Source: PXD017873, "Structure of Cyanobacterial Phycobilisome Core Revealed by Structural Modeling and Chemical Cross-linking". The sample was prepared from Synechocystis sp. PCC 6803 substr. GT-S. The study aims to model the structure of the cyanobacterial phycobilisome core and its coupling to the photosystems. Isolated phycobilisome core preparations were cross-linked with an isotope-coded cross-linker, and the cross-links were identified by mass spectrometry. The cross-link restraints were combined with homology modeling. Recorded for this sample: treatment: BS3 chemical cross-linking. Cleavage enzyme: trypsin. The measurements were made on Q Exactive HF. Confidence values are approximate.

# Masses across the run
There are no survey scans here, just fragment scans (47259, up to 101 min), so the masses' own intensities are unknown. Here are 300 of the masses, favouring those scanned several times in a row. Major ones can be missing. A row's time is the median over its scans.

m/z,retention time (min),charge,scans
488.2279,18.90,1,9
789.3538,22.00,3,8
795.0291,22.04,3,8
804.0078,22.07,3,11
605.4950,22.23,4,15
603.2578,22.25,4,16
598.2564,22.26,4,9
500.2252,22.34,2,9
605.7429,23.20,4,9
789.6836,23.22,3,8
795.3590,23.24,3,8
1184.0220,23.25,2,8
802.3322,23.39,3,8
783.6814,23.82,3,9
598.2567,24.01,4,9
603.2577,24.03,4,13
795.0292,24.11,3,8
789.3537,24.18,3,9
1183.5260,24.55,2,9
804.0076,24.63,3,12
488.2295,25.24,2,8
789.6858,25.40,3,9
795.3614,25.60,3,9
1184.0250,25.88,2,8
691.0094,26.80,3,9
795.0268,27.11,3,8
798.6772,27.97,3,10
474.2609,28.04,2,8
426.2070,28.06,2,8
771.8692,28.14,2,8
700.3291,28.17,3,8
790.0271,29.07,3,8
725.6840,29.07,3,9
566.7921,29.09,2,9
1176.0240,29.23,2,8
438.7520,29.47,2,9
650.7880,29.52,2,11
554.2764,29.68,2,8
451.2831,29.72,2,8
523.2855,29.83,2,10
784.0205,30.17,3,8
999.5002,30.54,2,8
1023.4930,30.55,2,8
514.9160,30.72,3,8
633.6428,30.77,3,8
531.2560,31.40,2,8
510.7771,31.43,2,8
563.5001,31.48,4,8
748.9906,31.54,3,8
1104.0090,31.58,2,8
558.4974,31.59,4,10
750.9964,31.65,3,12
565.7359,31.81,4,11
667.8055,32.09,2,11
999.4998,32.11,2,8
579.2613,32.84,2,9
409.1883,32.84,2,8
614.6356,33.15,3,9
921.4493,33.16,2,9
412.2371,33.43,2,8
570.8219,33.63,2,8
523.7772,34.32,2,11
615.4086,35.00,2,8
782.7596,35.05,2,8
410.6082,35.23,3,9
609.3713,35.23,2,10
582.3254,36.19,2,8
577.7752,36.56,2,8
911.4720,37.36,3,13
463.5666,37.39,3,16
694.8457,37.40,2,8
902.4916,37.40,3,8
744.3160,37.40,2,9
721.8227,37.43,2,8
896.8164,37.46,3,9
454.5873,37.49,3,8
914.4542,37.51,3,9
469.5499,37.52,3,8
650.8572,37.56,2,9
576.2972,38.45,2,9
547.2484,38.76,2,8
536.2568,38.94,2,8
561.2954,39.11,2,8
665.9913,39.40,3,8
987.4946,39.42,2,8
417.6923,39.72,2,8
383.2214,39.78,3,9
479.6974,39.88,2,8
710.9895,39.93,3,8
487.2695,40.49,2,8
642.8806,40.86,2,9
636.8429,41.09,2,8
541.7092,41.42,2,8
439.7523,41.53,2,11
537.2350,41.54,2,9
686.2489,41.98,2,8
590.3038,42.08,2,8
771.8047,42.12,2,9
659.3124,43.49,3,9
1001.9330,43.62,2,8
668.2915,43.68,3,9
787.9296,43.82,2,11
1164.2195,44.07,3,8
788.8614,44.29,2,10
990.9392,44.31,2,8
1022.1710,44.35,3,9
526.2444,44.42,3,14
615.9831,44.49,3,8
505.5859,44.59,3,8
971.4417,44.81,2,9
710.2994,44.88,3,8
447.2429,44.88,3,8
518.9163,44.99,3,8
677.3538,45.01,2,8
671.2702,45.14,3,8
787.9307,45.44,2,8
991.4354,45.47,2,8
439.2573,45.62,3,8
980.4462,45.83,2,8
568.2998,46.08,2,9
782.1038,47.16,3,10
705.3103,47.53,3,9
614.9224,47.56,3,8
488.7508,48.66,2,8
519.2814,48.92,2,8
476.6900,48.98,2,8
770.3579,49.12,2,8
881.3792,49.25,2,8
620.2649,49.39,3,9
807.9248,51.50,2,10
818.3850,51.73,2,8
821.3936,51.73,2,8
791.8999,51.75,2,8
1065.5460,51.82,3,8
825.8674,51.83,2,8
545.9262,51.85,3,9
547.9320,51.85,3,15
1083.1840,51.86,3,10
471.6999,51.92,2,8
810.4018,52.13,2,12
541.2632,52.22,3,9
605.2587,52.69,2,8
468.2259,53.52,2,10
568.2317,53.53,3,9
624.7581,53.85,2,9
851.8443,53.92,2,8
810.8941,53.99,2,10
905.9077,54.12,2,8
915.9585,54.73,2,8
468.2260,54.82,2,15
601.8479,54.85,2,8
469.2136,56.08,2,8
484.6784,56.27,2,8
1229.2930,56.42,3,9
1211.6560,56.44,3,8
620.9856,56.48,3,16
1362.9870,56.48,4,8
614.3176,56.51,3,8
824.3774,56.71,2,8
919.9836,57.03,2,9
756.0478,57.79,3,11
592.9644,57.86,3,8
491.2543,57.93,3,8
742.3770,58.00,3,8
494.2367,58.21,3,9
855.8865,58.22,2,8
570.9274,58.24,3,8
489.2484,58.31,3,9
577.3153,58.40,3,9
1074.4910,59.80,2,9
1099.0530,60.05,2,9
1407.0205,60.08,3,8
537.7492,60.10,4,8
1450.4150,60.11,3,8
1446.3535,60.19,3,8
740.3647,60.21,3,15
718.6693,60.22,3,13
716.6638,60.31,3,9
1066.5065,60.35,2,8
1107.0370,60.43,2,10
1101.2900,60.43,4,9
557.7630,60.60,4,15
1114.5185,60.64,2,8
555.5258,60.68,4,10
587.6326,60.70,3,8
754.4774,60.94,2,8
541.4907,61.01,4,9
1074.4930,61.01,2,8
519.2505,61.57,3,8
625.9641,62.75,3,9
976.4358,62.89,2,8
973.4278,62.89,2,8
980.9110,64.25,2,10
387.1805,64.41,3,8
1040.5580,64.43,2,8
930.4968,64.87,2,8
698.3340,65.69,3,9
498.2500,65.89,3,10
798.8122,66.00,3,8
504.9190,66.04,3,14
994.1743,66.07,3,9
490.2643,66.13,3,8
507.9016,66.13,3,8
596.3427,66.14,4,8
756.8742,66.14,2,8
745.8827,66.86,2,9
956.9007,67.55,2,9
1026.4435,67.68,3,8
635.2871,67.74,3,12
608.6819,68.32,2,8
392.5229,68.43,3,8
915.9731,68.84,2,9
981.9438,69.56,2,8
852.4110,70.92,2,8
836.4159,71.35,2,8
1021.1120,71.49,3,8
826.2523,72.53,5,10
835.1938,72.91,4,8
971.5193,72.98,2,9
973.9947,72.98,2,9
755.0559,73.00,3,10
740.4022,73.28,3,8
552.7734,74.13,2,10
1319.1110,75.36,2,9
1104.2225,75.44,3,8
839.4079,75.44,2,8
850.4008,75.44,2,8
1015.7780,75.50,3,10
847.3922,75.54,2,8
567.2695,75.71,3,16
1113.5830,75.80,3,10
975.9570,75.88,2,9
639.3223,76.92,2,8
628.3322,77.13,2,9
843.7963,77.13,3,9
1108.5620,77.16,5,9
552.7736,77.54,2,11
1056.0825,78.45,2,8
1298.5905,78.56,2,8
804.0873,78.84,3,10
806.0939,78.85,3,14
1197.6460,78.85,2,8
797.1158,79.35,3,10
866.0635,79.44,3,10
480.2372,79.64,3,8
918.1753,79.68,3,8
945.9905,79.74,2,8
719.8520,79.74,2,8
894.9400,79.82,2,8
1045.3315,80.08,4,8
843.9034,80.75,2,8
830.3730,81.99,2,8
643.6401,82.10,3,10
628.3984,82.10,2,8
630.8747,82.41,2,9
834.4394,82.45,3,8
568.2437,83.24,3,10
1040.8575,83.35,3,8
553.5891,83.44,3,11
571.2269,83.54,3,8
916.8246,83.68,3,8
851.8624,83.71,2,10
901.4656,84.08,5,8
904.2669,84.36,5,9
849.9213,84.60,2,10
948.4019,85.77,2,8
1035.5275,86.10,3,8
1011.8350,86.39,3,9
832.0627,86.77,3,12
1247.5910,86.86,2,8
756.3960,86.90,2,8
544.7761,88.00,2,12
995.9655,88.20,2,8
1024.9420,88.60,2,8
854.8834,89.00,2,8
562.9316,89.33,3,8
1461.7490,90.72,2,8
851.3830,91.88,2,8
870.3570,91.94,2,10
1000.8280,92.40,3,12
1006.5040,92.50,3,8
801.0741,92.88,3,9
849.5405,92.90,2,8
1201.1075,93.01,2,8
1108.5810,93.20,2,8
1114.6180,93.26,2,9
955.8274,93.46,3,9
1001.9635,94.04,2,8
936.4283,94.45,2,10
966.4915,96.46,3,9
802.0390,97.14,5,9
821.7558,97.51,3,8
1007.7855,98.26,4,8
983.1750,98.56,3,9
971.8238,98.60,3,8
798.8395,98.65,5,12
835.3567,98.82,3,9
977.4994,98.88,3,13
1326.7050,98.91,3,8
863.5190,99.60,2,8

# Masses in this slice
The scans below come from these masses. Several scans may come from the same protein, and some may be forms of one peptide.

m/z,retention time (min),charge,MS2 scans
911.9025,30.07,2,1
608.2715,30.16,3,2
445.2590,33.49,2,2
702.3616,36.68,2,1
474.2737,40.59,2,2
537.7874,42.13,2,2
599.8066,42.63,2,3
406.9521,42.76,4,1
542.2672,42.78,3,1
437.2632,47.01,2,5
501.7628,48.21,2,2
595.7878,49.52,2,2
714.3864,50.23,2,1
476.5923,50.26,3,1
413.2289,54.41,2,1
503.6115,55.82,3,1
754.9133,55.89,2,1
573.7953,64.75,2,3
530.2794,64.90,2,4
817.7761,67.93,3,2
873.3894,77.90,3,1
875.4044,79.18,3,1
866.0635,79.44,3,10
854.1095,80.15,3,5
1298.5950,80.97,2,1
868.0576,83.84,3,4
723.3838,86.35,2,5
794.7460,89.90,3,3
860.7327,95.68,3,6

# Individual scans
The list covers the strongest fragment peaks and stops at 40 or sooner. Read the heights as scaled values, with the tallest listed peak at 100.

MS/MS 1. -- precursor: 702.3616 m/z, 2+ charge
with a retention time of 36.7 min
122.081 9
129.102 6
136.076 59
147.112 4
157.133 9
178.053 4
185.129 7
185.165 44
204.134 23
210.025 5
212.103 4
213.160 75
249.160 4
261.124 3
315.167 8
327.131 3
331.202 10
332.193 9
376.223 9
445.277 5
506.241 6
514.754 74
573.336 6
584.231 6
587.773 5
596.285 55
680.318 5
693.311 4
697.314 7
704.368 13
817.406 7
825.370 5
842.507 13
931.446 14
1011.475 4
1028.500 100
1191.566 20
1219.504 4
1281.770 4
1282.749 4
Peak identities: y1-H2O+ 129.102 | imm Y 136.076 | y1+ 147.112 | a2+ 185.165 | y2+ 204.134 | internal PN 212.103 | b2+ 213.160 | internal YP 261.124 | y3-NH3+ 315.167 | internal PND 327.131 | y3+ 332.193 | b3+ 376.223 | y4+ 445.277 | y9-NH3++ 506.241 | y9++ 514.754 | y5+ 573.336 | internal PNDEQ 584.231 | y10-NH3++ 587.773 | y10++ 596.285 | internal PNDEQI 697.314 | y7+ 817.406 | y8+ 931.446 | y9-NH3+ 1011.475 | y9+ 1028.500 | y10+ 1191.566
Sequence: VLYPNDEQIQGK, probability 99%

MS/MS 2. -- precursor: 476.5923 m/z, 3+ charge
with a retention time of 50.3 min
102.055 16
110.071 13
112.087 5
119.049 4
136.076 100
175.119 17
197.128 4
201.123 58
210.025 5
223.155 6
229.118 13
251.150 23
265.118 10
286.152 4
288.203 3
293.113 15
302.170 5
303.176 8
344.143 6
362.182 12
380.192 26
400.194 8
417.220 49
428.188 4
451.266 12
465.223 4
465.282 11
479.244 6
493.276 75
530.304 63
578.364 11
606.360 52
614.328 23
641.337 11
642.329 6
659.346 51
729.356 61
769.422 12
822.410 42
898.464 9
Peak identities: imm E 102.055 | imm H 110.071 | imm R-NH3 112.087 | imm Y 136.076 | y1+ 175.119 | a2+ 223.155 | b2+ 251.150 | internal YE-CO 265.118 | y2-NH3+ 286.152 | internal YE 293.113 | y2+ 303.176 | b3-H2O+ 362.182 | b3+ 380.192 | y3-NH3+ 400.194 | y3+ 417.220 | a4+ 465.282 | b4+ 493.276 | y4+ 530.304 | a5+ 578.364 | b5+ 606.360 | y5-H2O+ 641.337 | y5+ 659.346 | b6+ 769.422 | y6+ 822.410 | b7+ 898.464
Sequence: HLEIIYEINQR, probability 99%

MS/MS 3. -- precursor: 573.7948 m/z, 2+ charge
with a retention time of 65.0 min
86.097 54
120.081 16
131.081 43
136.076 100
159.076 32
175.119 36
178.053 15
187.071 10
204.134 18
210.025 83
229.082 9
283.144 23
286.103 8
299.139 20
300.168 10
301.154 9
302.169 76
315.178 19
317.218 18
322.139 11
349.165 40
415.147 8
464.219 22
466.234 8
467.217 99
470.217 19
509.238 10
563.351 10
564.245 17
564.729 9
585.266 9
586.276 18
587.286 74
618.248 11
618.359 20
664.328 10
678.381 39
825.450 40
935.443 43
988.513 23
Peak identities: imm L/I 86.097 | imm F 120.081 | a2+ 131.081 | imm Y 136.076 | b2+ 159.076 | y2+ 204.134 | y3+ 317.218 | b3+ 322.139 | internal FDFV 509.238 | y5+ 563.351 | y6+ 678.381 | y7+ 825.450 | y8+ 988.513
Sequence: SAYFDFVIGK, probability 99%

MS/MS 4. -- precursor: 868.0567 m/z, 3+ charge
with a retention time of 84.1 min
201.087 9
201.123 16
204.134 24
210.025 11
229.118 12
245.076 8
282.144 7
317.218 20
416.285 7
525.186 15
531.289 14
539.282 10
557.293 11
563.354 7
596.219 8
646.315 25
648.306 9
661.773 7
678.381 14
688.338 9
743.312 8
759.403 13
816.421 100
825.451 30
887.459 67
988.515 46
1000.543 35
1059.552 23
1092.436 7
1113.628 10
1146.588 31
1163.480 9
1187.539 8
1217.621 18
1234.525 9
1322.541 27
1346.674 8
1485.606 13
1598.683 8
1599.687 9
Against scan 3, this peptide measures about 1455.57 Da heavier. Shared peaks include that scan's y2+, y3+, y5+, y6+, y7+ and y8+.
Peak identities: a2+ 201.123 | y2+ 204.134 | b2+ 229.118 | b3-H2O+ 282.144 | y3+ 317.218 | y4+ 416.285 | b6-H2O+ 539.282 | b6+ 557.293 | y5+ 563.354 | y6+ 678.381 | b7+ 688.338 | y7+ 825.451 | y8+ 988.515 | y9+ 1059.552 | y10+ 1146.588 | b12+ 1163.480 | y23++ 1187.539 | y11+ 1217.621 | b13+ 1234.525
Sequence: EVASGLMSSDDAAEASAYFDFVIGK with a sodium ion in place of a proton (+21.982 Da) (unlocalised), probability 90%

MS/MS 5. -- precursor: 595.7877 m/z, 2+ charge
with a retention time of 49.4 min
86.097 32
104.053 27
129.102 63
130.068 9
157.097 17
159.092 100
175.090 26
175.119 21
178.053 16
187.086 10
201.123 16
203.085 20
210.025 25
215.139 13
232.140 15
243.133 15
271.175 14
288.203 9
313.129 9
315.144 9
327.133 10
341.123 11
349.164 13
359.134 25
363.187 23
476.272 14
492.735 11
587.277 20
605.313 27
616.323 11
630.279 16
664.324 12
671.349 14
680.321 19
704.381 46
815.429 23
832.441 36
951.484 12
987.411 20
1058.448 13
Peak identities: imm L/I 86.097 | y1-H2O+ 129.102 | imm W 159.092 | internal IT 215.139 | internal EI 243.133 | internal WQ 315.144 | b3-H2O+ 341.123 | b3+ 359.134 | y3+ 363.187 | y4+ 476.272 | parent-NH3++ 587.277 | y5+ 605.313 | y6+ 704.381 | y7+ 832.441
Sequence: DGWQVEITDK, probability 99%

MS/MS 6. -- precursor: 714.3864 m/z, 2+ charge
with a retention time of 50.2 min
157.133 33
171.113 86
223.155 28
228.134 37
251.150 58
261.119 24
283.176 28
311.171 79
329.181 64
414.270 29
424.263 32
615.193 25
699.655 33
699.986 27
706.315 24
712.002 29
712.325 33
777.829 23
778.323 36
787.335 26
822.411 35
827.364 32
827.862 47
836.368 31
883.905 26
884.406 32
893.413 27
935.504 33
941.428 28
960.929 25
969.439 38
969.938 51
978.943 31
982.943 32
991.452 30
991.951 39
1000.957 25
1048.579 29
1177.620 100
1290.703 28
Peak identities: a2+ 223.155 | b2+ 251.150 | y6+ 822.411 | y8+ 1048.579 | y9+ 1177.620 | y10+ 1290.703
Sequence: HLEIIYEINQR, probability 99%

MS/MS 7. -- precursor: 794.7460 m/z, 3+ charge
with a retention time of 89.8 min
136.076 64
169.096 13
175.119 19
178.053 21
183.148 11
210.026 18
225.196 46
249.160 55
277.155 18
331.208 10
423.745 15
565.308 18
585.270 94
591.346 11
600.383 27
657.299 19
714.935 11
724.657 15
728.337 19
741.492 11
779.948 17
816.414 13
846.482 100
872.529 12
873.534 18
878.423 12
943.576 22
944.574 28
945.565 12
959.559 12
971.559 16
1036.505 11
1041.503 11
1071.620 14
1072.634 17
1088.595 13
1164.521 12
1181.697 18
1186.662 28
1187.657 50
Peak identities: imm Y 136.076 | y1+ 175.119 | y8++ 423.745 | y5+ 565.308 | y8+ 846.482 | y9+ 959.559
Sequence: LAAC(+57.02)FMDSLATLEIPAIGYGIR, probability 60%; other, probability 40%

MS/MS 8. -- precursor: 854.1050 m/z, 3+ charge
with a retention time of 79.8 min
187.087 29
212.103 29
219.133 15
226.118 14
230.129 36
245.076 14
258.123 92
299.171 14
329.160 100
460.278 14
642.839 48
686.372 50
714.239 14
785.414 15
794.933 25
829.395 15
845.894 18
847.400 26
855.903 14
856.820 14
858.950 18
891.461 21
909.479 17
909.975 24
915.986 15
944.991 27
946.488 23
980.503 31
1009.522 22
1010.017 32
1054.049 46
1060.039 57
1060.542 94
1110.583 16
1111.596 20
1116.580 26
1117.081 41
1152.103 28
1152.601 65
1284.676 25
Peak identities: a2+ 230.129 | b2+ 258.123 | b3+ 329.160 | y4+ 460.278 | y6+ 686.372 | y14++ 785.414 | y15++ 858.950 | y16++ 909.479 | y16++ iso1 909.975 | y17++ 944.991 | y18++ 1009.522 | y18++ iso1 1010.017 | y19++ 1060.039 | y19++ iso1 1060.542 | y20++ 1116.580 | y20++ iso1 1117.081 | y21++ 1152.103 | y21++ iso1 1152.601
Sequence: AWAITEATFGFTNHTLLPEALEK, probability 90%

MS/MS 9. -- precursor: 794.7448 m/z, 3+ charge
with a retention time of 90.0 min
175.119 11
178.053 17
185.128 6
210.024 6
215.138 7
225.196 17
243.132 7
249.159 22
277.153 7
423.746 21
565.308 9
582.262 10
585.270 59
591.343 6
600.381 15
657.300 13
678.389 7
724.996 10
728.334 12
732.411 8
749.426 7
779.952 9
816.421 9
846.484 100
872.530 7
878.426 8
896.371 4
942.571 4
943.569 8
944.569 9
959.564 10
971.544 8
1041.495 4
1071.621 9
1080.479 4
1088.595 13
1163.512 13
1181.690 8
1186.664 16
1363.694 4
Peak identities: y1+ 175.119 | b2+ 185.128 | internal TL 215.138 | internal LE 243.132 | y8++ 423.746 | y5+ 565.308 | y6+ 678.389 | y7-NH3+ 732.411 | y7+ 749.426 | y8+ 846.484 | b8+ 896.371 | y9+ 959.564 | b10+ 1080.479 | y10+ 1088.595 | b11-H2O+ 1163.512
Sequence: LAAC(+57.02)FMDSLATLEIPAIGYGIR, probability 90%

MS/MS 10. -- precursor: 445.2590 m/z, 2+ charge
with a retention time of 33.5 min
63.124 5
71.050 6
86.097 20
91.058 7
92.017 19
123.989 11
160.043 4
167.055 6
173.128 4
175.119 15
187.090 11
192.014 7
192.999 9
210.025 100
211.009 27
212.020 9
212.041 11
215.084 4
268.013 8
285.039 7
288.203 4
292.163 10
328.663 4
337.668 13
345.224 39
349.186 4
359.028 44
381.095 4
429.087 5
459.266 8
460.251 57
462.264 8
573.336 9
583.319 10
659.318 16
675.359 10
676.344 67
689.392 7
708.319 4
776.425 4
Peak identities: imm L/I 86.097 | a2+ 173.128 | y1+ 175.119 | y3+ 349.186 | y4+ 462.264 | y6+ 689.392 | y7+ 776.425
Sequence: LSNLISSR, probability 90%

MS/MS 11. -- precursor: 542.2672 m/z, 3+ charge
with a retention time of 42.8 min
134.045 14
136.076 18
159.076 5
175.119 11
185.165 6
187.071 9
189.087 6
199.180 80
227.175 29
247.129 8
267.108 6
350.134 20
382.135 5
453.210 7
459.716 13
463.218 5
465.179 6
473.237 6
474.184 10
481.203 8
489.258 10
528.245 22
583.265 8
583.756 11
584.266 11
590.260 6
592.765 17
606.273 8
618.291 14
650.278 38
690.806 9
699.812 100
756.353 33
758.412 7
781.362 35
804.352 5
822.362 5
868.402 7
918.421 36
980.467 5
Peak identities: imm Y 136.076 | y1+ 175.119 | a2+ 199.180 | b2+ 227.175 | internal EH 267.108 | internal DEH 382.135 | y6++ 459.716 | internal VDEH 481.203 | y3+ 489.258 | y7++ 528.245 | y8-H2O++ 583.756 | y8++ 592.765 | y9++ 650.278 | y10-H2O++ 690.806 | y10++ 699.812 | y11++ 756.353 | y5+ 781.362 | y6+ 918.421
Sequence: LLVDEHHYEWQR, probability 99%

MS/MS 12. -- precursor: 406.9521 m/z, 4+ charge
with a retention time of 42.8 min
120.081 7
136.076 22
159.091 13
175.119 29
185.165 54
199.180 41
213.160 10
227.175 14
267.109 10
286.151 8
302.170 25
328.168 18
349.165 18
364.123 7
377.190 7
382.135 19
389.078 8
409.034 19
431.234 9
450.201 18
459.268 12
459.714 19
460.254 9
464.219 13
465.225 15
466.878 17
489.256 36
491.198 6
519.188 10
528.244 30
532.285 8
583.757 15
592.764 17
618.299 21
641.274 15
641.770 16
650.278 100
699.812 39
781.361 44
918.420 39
Same neutral mass as scan 11, at another charge and at about the same time. The peaks in common include scan 11's y3+, y5+, y6+, y6++, y7++, y8++, y9++ and y10++.
Peak identities: imm Y 136.076 | imm W 159.091 | y1+ 175.119 | internal LV-CO 185.165 | a2+ 199.180 | internal LV 213.160 | b2+ 227.175 | internal EH 267.109 | y2-NH3+ 286.151 | internal DEH-H2O 364.123 | internal DEH 382.135 | y6++ 459.714 | y10+++ 466.878 | y3+ 489.256 | y7++ 528.244 | y8-H2O++ 583.757 | y8++ 592.764 | y4+ 618.299 | y9-H2O++ 641.274 | y9-NH3++ 641.770 | y9++ 650.278 | y10++ 699.812 | y5+ 781.361 | y6+ 918.420
Sequence: LLVDEHHYEWQR, probability 99%

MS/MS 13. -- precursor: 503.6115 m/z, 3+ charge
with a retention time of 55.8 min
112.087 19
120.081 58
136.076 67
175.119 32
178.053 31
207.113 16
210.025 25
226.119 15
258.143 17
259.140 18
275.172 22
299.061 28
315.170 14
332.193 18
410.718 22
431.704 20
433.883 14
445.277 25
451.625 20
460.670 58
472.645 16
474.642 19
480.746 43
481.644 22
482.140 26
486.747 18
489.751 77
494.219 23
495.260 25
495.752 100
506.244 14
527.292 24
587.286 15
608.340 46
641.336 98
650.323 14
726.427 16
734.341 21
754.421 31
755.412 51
Peak identities: imm R-NH3 112.087 | imm F 120.081 | imm Y 136.076 | y3-NH3+ 315.170 | y3+ 332.193 | y4+ 445.277 | b5+ 527.292 | y5+ 608.340 | b6+ 641.336 | a7+ 726.427 | b7+ 754.421 | y6+ 755.412
Sequence: RALADNLFYLQGK, probability 98%

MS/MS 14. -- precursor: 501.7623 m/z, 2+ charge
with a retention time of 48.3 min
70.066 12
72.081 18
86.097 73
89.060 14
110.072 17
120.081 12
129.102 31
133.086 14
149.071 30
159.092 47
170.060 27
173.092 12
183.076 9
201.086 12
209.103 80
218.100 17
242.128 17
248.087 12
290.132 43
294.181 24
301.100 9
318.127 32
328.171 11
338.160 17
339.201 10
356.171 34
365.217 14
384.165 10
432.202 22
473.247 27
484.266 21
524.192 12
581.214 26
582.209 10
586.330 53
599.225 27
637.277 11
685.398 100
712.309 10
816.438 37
Peak identities: imm P 70.066 | imm V 72.081 | imm L/I 86.097 | imm W 159.092 | a2+ 290.132 | b2+ 318.127 | y4+ 473.247 | y5+ 586.330 | y6+ 685.398 | y7+ 816.438
Sequence: WMVLSNPR, probability 99%

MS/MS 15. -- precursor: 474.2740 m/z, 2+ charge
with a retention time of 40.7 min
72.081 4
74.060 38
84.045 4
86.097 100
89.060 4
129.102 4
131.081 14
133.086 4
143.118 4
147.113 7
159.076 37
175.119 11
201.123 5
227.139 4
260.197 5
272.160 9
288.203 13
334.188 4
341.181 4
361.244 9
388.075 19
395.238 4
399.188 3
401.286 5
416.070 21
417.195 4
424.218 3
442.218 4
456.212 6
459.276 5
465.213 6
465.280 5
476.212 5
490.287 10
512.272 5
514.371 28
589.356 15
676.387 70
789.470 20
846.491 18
Peak identities: imm V 72.081 | a1+ 74.060 | imm E-H2O 84.045 | imm L/I 86.097 | y1-H2O+ 129.102 | a2+ 131.081 | y1+ 147.113 | b2+ 159.076 | internal LS 201.123 | y2+ 260.197 | b3+ 272.160 | b4-H2O+ 341.181 | y3+ 361.244 | y7++ 395.238 | internal SVET 417.195 | y4+ 490.287 | y5+ 589.356 | y6+ 676.387 | y7+ 789.470 | y8+ 846.491
Sequence: TGLSVETLK, probability 99%

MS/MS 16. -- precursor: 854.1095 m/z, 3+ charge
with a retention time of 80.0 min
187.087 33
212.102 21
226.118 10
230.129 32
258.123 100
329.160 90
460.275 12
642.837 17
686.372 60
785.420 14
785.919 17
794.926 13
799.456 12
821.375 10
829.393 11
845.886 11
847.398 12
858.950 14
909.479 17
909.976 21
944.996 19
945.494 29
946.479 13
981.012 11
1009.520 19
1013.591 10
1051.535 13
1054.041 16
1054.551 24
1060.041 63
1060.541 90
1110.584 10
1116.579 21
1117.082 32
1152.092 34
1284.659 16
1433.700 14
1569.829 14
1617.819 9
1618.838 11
The same precursor as scan 8 and at about the same time. The peaks in common include scan 8's y14++, y15++, y16++, y17++, y18++, y19++, y20++ and y21++.
Peak identities: a2+ 230.129 | b2+ 258.123 | b3+ 329.160 | y4+ 460.275 | y6+ 686.372 | y14++ 785.420 | y14++ iso1 785.919 | y7+ 799.456 | y15++ 858.950 | y16++ 909.479 | y16++ iso1 909.976 | y17++ 944.996 | y17++ iso1 945.494 | y18++ 1009.520 | y9+ 1013.591 | y19-NH3++ 1051.535 | y19++ 1060.041 | y19++ iso1 1060.541 | y20++ 1116.579 | y20++ iso1 1117.082 | y21++ 1152.092 | y14+ 1569.829
Sequence: AWAITEATFGFTNHTLLPEALEK, probability 99%

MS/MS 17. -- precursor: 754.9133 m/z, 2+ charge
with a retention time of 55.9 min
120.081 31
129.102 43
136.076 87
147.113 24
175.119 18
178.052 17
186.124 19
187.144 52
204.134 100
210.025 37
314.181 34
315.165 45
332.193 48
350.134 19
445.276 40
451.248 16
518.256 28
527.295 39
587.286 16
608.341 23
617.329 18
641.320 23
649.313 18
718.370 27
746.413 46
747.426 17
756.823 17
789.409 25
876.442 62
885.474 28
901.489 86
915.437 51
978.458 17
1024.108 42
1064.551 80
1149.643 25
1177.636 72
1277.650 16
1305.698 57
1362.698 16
The same neutral mass as scan 13, at another charge and at about the same time. Shared peaks include that scan's b5+, y3+, y4+ and y5+.
Peak identities: imm F 120.081 | y1-H2O+ 129.102 | imm Y 136.076 | y1+ 147.113 | y2-H2O+ 186.124 | y2+ 204.134 | y3-H2O+ 314.181 | y3-NH3+ 315.165 | y3+ 332.193 | y4+ 445.276 | b8++ 451.248 | b5+ 527.295 | y5+ 608.341 | b8+ 901.489 | b9+ 1064.551 | a10+ 1149.643 | b10+ 1177.636 | b11+ 1305.698
Sequence: RALADNLFYLQGK, probability 99%

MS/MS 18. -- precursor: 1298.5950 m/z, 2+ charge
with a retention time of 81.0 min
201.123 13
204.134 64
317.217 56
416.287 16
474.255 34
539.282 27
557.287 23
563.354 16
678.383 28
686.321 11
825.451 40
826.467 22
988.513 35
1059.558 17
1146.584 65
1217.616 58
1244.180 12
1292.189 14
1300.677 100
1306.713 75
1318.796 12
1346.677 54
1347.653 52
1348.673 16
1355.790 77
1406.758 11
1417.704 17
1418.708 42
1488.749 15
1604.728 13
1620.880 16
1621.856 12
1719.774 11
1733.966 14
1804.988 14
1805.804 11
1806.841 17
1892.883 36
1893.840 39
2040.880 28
Against scan 4, this peptide measures about 5.97 Da lighter. Recurring here: that scan's y4+, y5+, y6+, y7+, y8+, y9+, y10+ and y11+.
Peak identities: a2+ 201.123 | y2+ 204.134 | y3+ 317.217 | y4+ 416.287 | b6-H2O+ 539.282 | b6+ 557.287 | y5+ 563.354 | y6+ 678.383 | b7-H2O+ 686.321 | y7+ 825.451 | y8+ 988.513 | y9+ 1059.558 | y10+ 1146.584 | y11+ 1217.616 | y12+ 1346.677 | y13+ 1417.704 | y14+ 1488.749 | y17+ 1805.804 | y18+ 1892.883
Sequence: EVASGLM(+15.99)SSDDAAEASAYFDFVIGK, probability 99%

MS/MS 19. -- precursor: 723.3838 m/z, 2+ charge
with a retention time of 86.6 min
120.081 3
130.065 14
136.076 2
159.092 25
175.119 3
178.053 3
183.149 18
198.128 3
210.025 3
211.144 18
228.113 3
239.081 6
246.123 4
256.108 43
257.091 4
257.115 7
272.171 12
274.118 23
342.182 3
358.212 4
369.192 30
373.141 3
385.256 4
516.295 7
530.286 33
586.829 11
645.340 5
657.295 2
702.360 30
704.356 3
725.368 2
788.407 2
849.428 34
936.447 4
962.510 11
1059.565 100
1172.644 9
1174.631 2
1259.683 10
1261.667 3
Peak identities: imm F 120.081 | imm W 159.092 | y1+ 175.119 | internal LP-CO 183.149 | internal LP 211.144 | a2+ 246.123 | b2-H2O+ 256.108 | y2+ 272.171 | b2+ 274.118 | internal MLP 342.182 | internal PLF 358.212 | b3-H2O+ 369.192 | y3+ 385.256 | y4+ 516.295 | y9++ 530.286 | y10++ 586.829 | y5+ 645.340 | y6+ 702.360 | y7+ 849.428 | y8+ 962.510 | y9+ 1059.565 | y10+ 1172.644 | y11+ 1259.683
Sequence: WSLPLFGEMLPR, probability 99%

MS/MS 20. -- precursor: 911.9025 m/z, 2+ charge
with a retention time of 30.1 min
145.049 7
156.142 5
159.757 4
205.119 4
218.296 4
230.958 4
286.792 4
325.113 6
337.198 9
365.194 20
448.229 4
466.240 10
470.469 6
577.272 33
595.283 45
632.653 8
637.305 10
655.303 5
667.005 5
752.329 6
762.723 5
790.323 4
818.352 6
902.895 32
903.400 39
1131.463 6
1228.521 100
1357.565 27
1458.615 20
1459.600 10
Peak identities: a4+ 337.198 | b4+ 365.194 | b5-H2O+ 448.229 | b5+ 466.240 | b6-H2O+ 577.272 | b6+ 595.283 | y5+ 637.305 | y6+ 752.329 | parent-H2O++ 902.895 | parent-H2O++ iso1 903.400 | y9+ 1131.463 | y10+ 1228.521 | y11+ 1357.565 | y12+ 1458.615
Sequence: LGGHTEPYTDDQGNYR, probability 90%

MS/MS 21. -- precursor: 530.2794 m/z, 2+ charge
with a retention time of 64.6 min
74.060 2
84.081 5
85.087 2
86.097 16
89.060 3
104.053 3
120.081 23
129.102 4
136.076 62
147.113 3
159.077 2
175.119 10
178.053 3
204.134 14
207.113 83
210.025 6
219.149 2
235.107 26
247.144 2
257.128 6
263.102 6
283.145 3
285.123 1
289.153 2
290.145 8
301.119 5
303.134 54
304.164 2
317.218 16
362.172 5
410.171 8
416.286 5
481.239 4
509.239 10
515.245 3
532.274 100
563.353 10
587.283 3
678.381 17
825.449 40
Compared with scan 3, the neutral mass is about 87.03 Da lighter. Recurring here: that scan's y2+, y3+, y5+, y6+ and y7+. Shifted by that mass: scan 3's b3+ to 235.107 (b2+ here).
Peak identities: imm K-NH3 84.081 | imm L/I 86.097 | imm F 120.081 | y1-H2O+ 129.102 | imm Y 136.076 | y1+ 147.113 | y2+ 204.134 | a2+ 207.113 | internal FV-CO 219.149 | b2+ 235.107 | internal FV 247.144 | internal FD 263.102 | y3+ 317.218 | internal DFV 362.172 | internal FDF 410.171 | y4+ 416.286 | internal FDFV 509.239 | y5+ 563.353 | y6+ 678.381 | y7+ 825.449
Sequence: AYFDFVIGK, probability 99%

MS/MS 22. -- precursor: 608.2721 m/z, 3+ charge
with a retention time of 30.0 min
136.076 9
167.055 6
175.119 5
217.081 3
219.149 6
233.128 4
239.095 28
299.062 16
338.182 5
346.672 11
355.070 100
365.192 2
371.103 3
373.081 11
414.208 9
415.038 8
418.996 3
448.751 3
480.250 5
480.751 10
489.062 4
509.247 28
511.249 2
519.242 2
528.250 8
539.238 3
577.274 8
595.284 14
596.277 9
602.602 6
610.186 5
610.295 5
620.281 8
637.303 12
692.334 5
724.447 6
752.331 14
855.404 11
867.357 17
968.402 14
Same neutral mass as scan 20, in a different charge state and at about the same time. Recurring here: that scan's b4+, b6+, y5+ and y6+.
Peak identities: imm Y 136.076 | y1+ 175.119 | y2+ 338.182 | b7++ 346.672 | b4+ 365.192 | y4+ 509.247 | b6-H2O+ 577.274 | b6+ 595.284 | parent-NH3+++ 602.602 | y5-NH3+ 620.281 | y5+ 637.303 | b7+ 692.334 | y6+ 752.331 | b8+ 855.404 | y7+ 867.357 | y8+ 968.402
Sequence: LGGHTEPYTDDQGNYR, probability 99%

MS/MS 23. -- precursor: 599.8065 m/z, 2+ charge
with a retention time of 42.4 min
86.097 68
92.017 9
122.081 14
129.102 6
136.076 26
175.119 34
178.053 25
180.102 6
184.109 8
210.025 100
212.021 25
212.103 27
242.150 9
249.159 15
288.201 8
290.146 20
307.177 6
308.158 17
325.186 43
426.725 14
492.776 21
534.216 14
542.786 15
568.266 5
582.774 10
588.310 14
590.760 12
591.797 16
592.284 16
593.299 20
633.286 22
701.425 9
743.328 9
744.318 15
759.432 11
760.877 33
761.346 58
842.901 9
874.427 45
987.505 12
Peak identities: imm L/I 86.097 | y1+ 175.119 | a2+ 184.109 | b2+ 212.103 | internal IQ 242.150 | y2+ 290.146 | b3-H2O+ 307.177 | b3-NH3+ 308.158 | b3+ 325.186 | y4+ 534.216 | y9++ 542.786 | y5+ 633.286 | y6-H2O+ 743.328 | y6-NH3+ 744.318 | y6+ 761.346 | y7+ 874.427 | y8+ 987.505
Sequence: NPLIQVEDDR, probability 99%

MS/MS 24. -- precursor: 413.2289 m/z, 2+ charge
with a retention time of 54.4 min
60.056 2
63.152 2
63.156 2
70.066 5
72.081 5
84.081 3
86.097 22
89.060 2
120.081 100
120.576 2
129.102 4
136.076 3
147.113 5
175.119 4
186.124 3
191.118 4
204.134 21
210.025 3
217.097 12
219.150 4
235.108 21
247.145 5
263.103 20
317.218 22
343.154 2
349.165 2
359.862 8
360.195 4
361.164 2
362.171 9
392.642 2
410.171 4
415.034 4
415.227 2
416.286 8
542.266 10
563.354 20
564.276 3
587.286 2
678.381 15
Compared with scan 21, this peptide measures about 234.10 Da lighter. The peaks in common include that scan's y1+, y2+, y3+, y4+, y5+ and y6+.
Peak identities: imm V 72.081 | imm K-NH3 84.081 | imm L/I 86.097 | imm F 120.081 | y1-H2O+ 129.102 | y1+ 147.113 | y2-H2O+ 186.124 | y2+ 204.134 | internal FV-CO 219.150 | a2+ 235.108 | internal FV 247.145 | b2+ 263.103 | y3+ 317.218 | internal DFV 362.171 | b3+ 410.171 | y4+ 416.286 | y5+ 563.354 | y6+ 678.381
Sequence: FDFVIGK, probability 99%

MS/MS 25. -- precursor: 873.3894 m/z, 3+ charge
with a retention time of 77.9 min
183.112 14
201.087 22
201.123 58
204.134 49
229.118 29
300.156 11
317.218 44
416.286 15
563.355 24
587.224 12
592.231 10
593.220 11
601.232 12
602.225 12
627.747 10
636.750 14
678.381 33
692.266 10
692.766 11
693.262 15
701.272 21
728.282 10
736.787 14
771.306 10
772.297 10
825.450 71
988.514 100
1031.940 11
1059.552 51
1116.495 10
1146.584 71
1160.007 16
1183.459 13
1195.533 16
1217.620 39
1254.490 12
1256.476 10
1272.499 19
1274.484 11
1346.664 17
Compared with scan 4, this peptide measures about 16.00 Da heavier. Recurring here: that scan's y4+, y5+, y6+, y7+, y8+, y9+, y10+ and y11+. Shifted by that mass, divided by the ion's charge: scan 4's y23++ to 1195.533.
Peak identities: internal AE 201.087 | a2+ 201.123 | y2+ 204.134 | b2+ 229.118 | b3+ 300.156 | y3+ 317.218 | y4+ 416.286 | y5+ 563.355 | y6+ 678.381 | y7+ 825.450 | y8+ 988.514 | y9+ 1059.552 | y21++ 1116.495 | y10+ 1146.584 | y22++ 1160.007 | b12-H2O+ 1183.459 | y23++ 1195.533 | y11+ 1217.620 | b13-H2O+ 1254.490 | b13+ 1272.499 | y12+ 1346.664
Sequence: EVASGLM(+15.99)SSDDAAEASAYFDFVIGK, carrying a sodium ion in place of a proton (+21.982 Da) at an undetermined site, probability 90%

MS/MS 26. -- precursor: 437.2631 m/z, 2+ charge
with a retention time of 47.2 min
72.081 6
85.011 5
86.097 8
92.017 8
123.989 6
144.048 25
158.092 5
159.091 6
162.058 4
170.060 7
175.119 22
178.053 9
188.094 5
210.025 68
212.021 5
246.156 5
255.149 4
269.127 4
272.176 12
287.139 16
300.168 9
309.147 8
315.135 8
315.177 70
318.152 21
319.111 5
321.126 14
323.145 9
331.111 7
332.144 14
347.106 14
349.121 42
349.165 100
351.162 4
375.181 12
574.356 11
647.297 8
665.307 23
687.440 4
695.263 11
Peak identities: imm V 72.081 | imm L/I 86.097 | imm W 159.091 | a2+ 272.176 | b2+ 300.168 | y6+ 574.356 | y7+ 687.440
Sequence: WIAGSLVK, probability 90%

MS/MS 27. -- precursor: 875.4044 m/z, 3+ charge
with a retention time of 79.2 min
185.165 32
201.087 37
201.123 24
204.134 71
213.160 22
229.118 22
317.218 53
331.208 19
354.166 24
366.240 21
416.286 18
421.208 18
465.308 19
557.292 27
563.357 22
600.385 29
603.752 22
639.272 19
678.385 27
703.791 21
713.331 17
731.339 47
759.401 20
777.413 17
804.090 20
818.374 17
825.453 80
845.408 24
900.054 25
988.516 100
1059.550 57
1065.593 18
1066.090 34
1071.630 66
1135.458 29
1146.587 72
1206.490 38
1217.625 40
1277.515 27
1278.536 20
Peak identities: none made
Sequence: no confident match

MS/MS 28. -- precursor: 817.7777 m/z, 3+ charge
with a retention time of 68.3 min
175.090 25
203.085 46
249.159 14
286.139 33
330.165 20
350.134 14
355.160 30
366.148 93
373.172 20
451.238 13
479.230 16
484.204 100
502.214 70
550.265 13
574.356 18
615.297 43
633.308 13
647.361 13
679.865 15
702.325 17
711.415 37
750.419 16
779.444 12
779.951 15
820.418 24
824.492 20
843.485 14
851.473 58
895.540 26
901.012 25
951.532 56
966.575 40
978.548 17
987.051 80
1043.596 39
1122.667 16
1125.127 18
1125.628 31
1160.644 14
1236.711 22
Peak identities: a2+ 175.090 | b2+ 203.085 | b3+ 366.148 | a4+ 451.238 | b4+ 479.230 | b5+ 550.265 | y5+ 574.356 | b6-H2O+ 633.308 | y6+ 711.415 | y22+++ 750.419 | y15++ 779.444 | y15++ iso1 779.951 | y7+ 824.492 | y17++ 851.473 | y8+ 895.540 | y18++ 901.012 | y19++ 951.532 | y9+ 966.575 | y20-NH3++ 978.548 | y20++ 987.051 | y21++ 1043.596 | y11+ 1122.667 | y22++ 1125.127 | y22++ iso1 1125.628 | y23++ 1160.644 | y12+ 1236.711
Sequence: MAYLATVGSHAINGVAALHSQLVK, probability 99%

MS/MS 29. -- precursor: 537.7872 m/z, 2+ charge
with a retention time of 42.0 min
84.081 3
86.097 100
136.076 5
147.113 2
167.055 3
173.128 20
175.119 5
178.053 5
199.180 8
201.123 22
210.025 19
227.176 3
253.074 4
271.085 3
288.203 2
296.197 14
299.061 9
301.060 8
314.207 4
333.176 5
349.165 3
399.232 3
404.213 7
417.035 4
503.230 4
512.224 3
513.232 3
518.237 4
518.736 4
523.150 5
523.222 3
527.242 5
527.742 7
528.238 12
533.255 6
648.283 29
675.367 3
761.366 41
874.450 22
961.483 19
Peak identities: imm K-NH3 84.081 | imm L/I 86.097 | y1+ 147.113 | a2+ 173.128 | internal II-CO 199.180 | b2+ 201.123 | internal II 227.176 | b3-H2O+ 296.197 | b3+ 314.207 | y3+ 333.176 | y4+ 404.213 | y5+ 533.255 | y6+ 648.283 | y7+ 761.366 | y8+ 874.450 | y9+ 961.483
Sequence: LSIIDEAGEK, probability 99%

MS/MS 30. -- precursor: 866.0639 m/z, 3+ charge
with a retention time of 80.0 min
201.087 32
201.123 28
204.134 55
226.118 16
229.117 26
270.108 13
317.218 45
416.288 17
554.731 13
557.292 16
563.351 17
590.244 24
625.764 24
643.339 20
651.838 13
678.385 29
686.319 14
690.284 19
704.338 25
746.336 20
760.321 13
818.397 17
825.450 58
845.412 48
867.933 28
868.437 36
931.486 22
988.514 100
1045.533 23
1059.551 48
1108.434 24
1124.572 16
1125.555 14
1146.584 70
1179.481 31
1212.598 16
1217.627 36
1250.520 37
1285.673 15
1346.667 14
Same neutral mass as scan 18, in a different charge state. Recurring here: that scan's y5+, y6+, y7+, y8+, y9+, y10+, y11+ and y12+.
Peak identities: internal AE 201.087 | a2+ 201.123 | y2+ 204.134 | b2+ 229.117 | y3+ 317.218 | y4+ 416.288 | b6+ 557.292 | y5+ 563.351 | y6+ 678.385 | b7-H2O+ 686.319 | b7+ 704.338 | y7+ 825.450 | y8+ 988.514 | y9+ 1059.551 | b11+ 1108.434 | y10+ 1146.584 | b12+ 1179.481 | y11+ 1217.627 | b13+ 1250.520 | y12+ 1346.667
Sequence: EVASGLM(+15.99)SSDDAAEASAYFDFVIGK, probability 99%

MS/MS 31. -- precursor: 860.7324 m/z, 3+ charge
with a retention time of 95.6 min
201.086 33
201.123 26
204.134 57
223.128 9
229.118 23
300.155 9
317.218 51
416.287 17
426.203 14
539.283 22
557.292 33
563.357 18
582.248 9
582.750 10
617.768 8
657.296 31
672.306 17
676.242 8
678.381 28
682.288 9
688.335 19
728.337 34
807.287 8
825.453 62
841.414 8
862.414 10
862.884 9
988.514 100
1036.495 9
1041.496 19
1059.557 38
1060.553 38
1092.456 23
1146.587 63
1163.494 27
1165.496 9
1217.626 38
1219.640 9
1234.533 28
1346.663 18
Relative to scan 30, this peptide measures about 15.99 Da lighter. The peaks in common include scan 30's y5+, y6+, y7+, y8+, y9+, y10+, y11+ and y12+. Shifted by that mass: scan 30's b7+ to 688.335, b11+ to 1092.456, b12+ to 1163.494, b13+ to 1234.533.
Peak identities: internal AE 201.086 | a2+ 201.123 | y2+ 204.134 | b2+ 229.118 | b3+ 300.155 | y3+ 317.218 | y4+ 416.287 | b5-H2O+ 426.203 | b6-H2O+ 539.283 | b6+ 557.292 | y5+ 563.357 | y6+ 678.381 | b7+ 688.335 | y7+ 825.453 | y8+ 988.514 | y9+ 1059.557 | y9+ iso1 1060.553 | b11+ 1092.456 | y10+ 1146.587 | b12+ 1163.494 | y11+ 1217.626 | b13+ 1234.533 | y12+ 1346.663
Sequence: EVASGLMSSDDAAEASAYFDFVIGK, probability 99%

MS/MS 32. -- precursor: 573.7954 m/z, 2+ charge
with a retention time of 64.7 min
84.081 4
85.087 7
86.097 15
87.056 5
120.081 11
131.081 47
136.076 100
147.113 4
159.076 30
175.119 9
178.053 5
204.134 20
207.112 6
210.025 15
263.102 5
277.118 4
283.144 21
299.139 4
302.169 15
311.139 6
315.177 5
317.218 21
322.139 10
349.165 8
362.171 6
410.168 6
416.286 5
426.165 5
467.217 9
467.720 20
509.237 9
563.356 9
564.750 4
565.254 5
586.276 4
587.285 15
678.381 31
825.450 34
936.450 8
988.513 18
The same precursor as scan 3 and at about the same time. Shared peaks include that scan's b2+, b3+, y2+, y3+, y5+, y6+, y7+ and y8+.
Peak identities: imm K-NH3 84.081 | imm L/I 86.097 | imm F 120.081 | a2+ 131.081 | imm Y 136.076 | y1+ 147.113 | b2+ 159.076 | y2+ 204.134 | internal FD 263.102 | internal YF-CO 283.144 | internal YF 311.139 | y3+ 317.218 | b3+ 322.139 | internal DFV 362.171 | internal FDF 410.168 | y4+ 416.286 | internal YFD 426.165 | internal FDFV 509.237 | y5+ 563.356 | y6+ 678.381 | y7+ 825.450 | y8+ 988.513
Sequence: SAYFDFVIGK, probability 99%

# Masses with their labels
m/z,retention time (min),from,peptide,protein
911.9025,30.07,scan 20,LGGHTEPYTDDQGNYR,glgP
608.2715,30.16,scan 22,LGGHTEPYTDDQGNYR,glgP
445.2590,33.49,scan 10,LSNLISSR,glgP
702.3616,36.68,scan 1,VLYPNDEQIQGK,glgP
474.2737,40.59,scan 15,TGLSVETLK,glgP
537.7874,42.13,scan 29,LSIIDEAGEK,glgP
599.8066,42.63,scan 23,NPLIQVEDDR,glgP
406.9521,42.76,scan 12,LLVDEHHYEWQR,glgP
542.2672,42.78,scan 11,LLVDEHHYEWQR,glgP
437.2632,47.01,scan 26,WIAGSLVK,glgP
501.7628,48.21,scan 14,WMVLSNPR,glgP
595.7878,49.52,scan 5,DGWQVEITDK,glgP
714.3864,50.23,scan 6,HLEIIYEINQR,glgP
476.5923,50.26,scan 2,HLEIIYEINQR,glgP
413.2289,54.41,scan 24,FDFVIGK,apcA
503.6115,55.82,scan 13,RALADNLFYLQGK,glgP
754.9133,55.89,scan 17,RALADNLFYLQGK,glgP
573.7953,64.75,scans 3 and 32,SAYFDFVIGK,apcA
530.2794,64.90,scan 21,AYFDFVIGK,apcA
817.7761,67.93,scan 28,MAYLATVGSHAINGVAALHSQLVK,glgP
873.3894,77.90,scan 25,"EVASGLM(+15.99)SSDDAAEASAYFDFVIGK and a sodium ion in place of a proton (+21.982 Da), position not fixed by the fragments",apcA
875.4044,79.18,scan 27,unknown,-
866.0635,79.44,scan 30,EVASGLM(+15.99)SSDDAAEASAYFDFVIGK,apcA
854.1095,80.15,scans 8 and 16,AWAITEATFGFTNHTLLPEALEK,glgP
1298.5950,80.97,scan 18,EVASGLM(+15.99)SSDDAAEASAYFDFVIGK,apcA
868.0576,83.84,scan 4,EVASGLMSSDDAAEASAYFDFVIGK with a sodium ion in place of a proton (+21.982 Da) (unlocalised),apcA
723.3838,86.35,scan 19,WSLPLFGEMLPR,glgP
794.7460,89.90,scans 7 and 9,LAAC(+57.02)FMDSLATLEIPAIGYGIR,glgP
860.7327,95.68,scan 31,EVASGLMSSDDAAEASAYFDFVIGK,apcA

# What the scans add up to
- Scans 1, 2, 5, 6, 8, 9, 10, 11, 12, 13, 14, 15, 16, 17, 19, 20, 22, 23, 26, 28 and 29: 16 peptides of Glycogen phosphorylase (glgP, P73511). These scans cover residues 12-43, 141-162, 174-183, 204-219, 222-229, 285-296, 351-408, 427-436, 440-463 and 490-505 of its 849 residues. Scan 7 may belong here too.
- Scans 3, 4, 18, 21, 24, 25, 30, 31 and 32: 4 peptides of Allophycocyanin alpha chain (apcA, Q01951). These scans cover residues 135-159 of its 161 residues.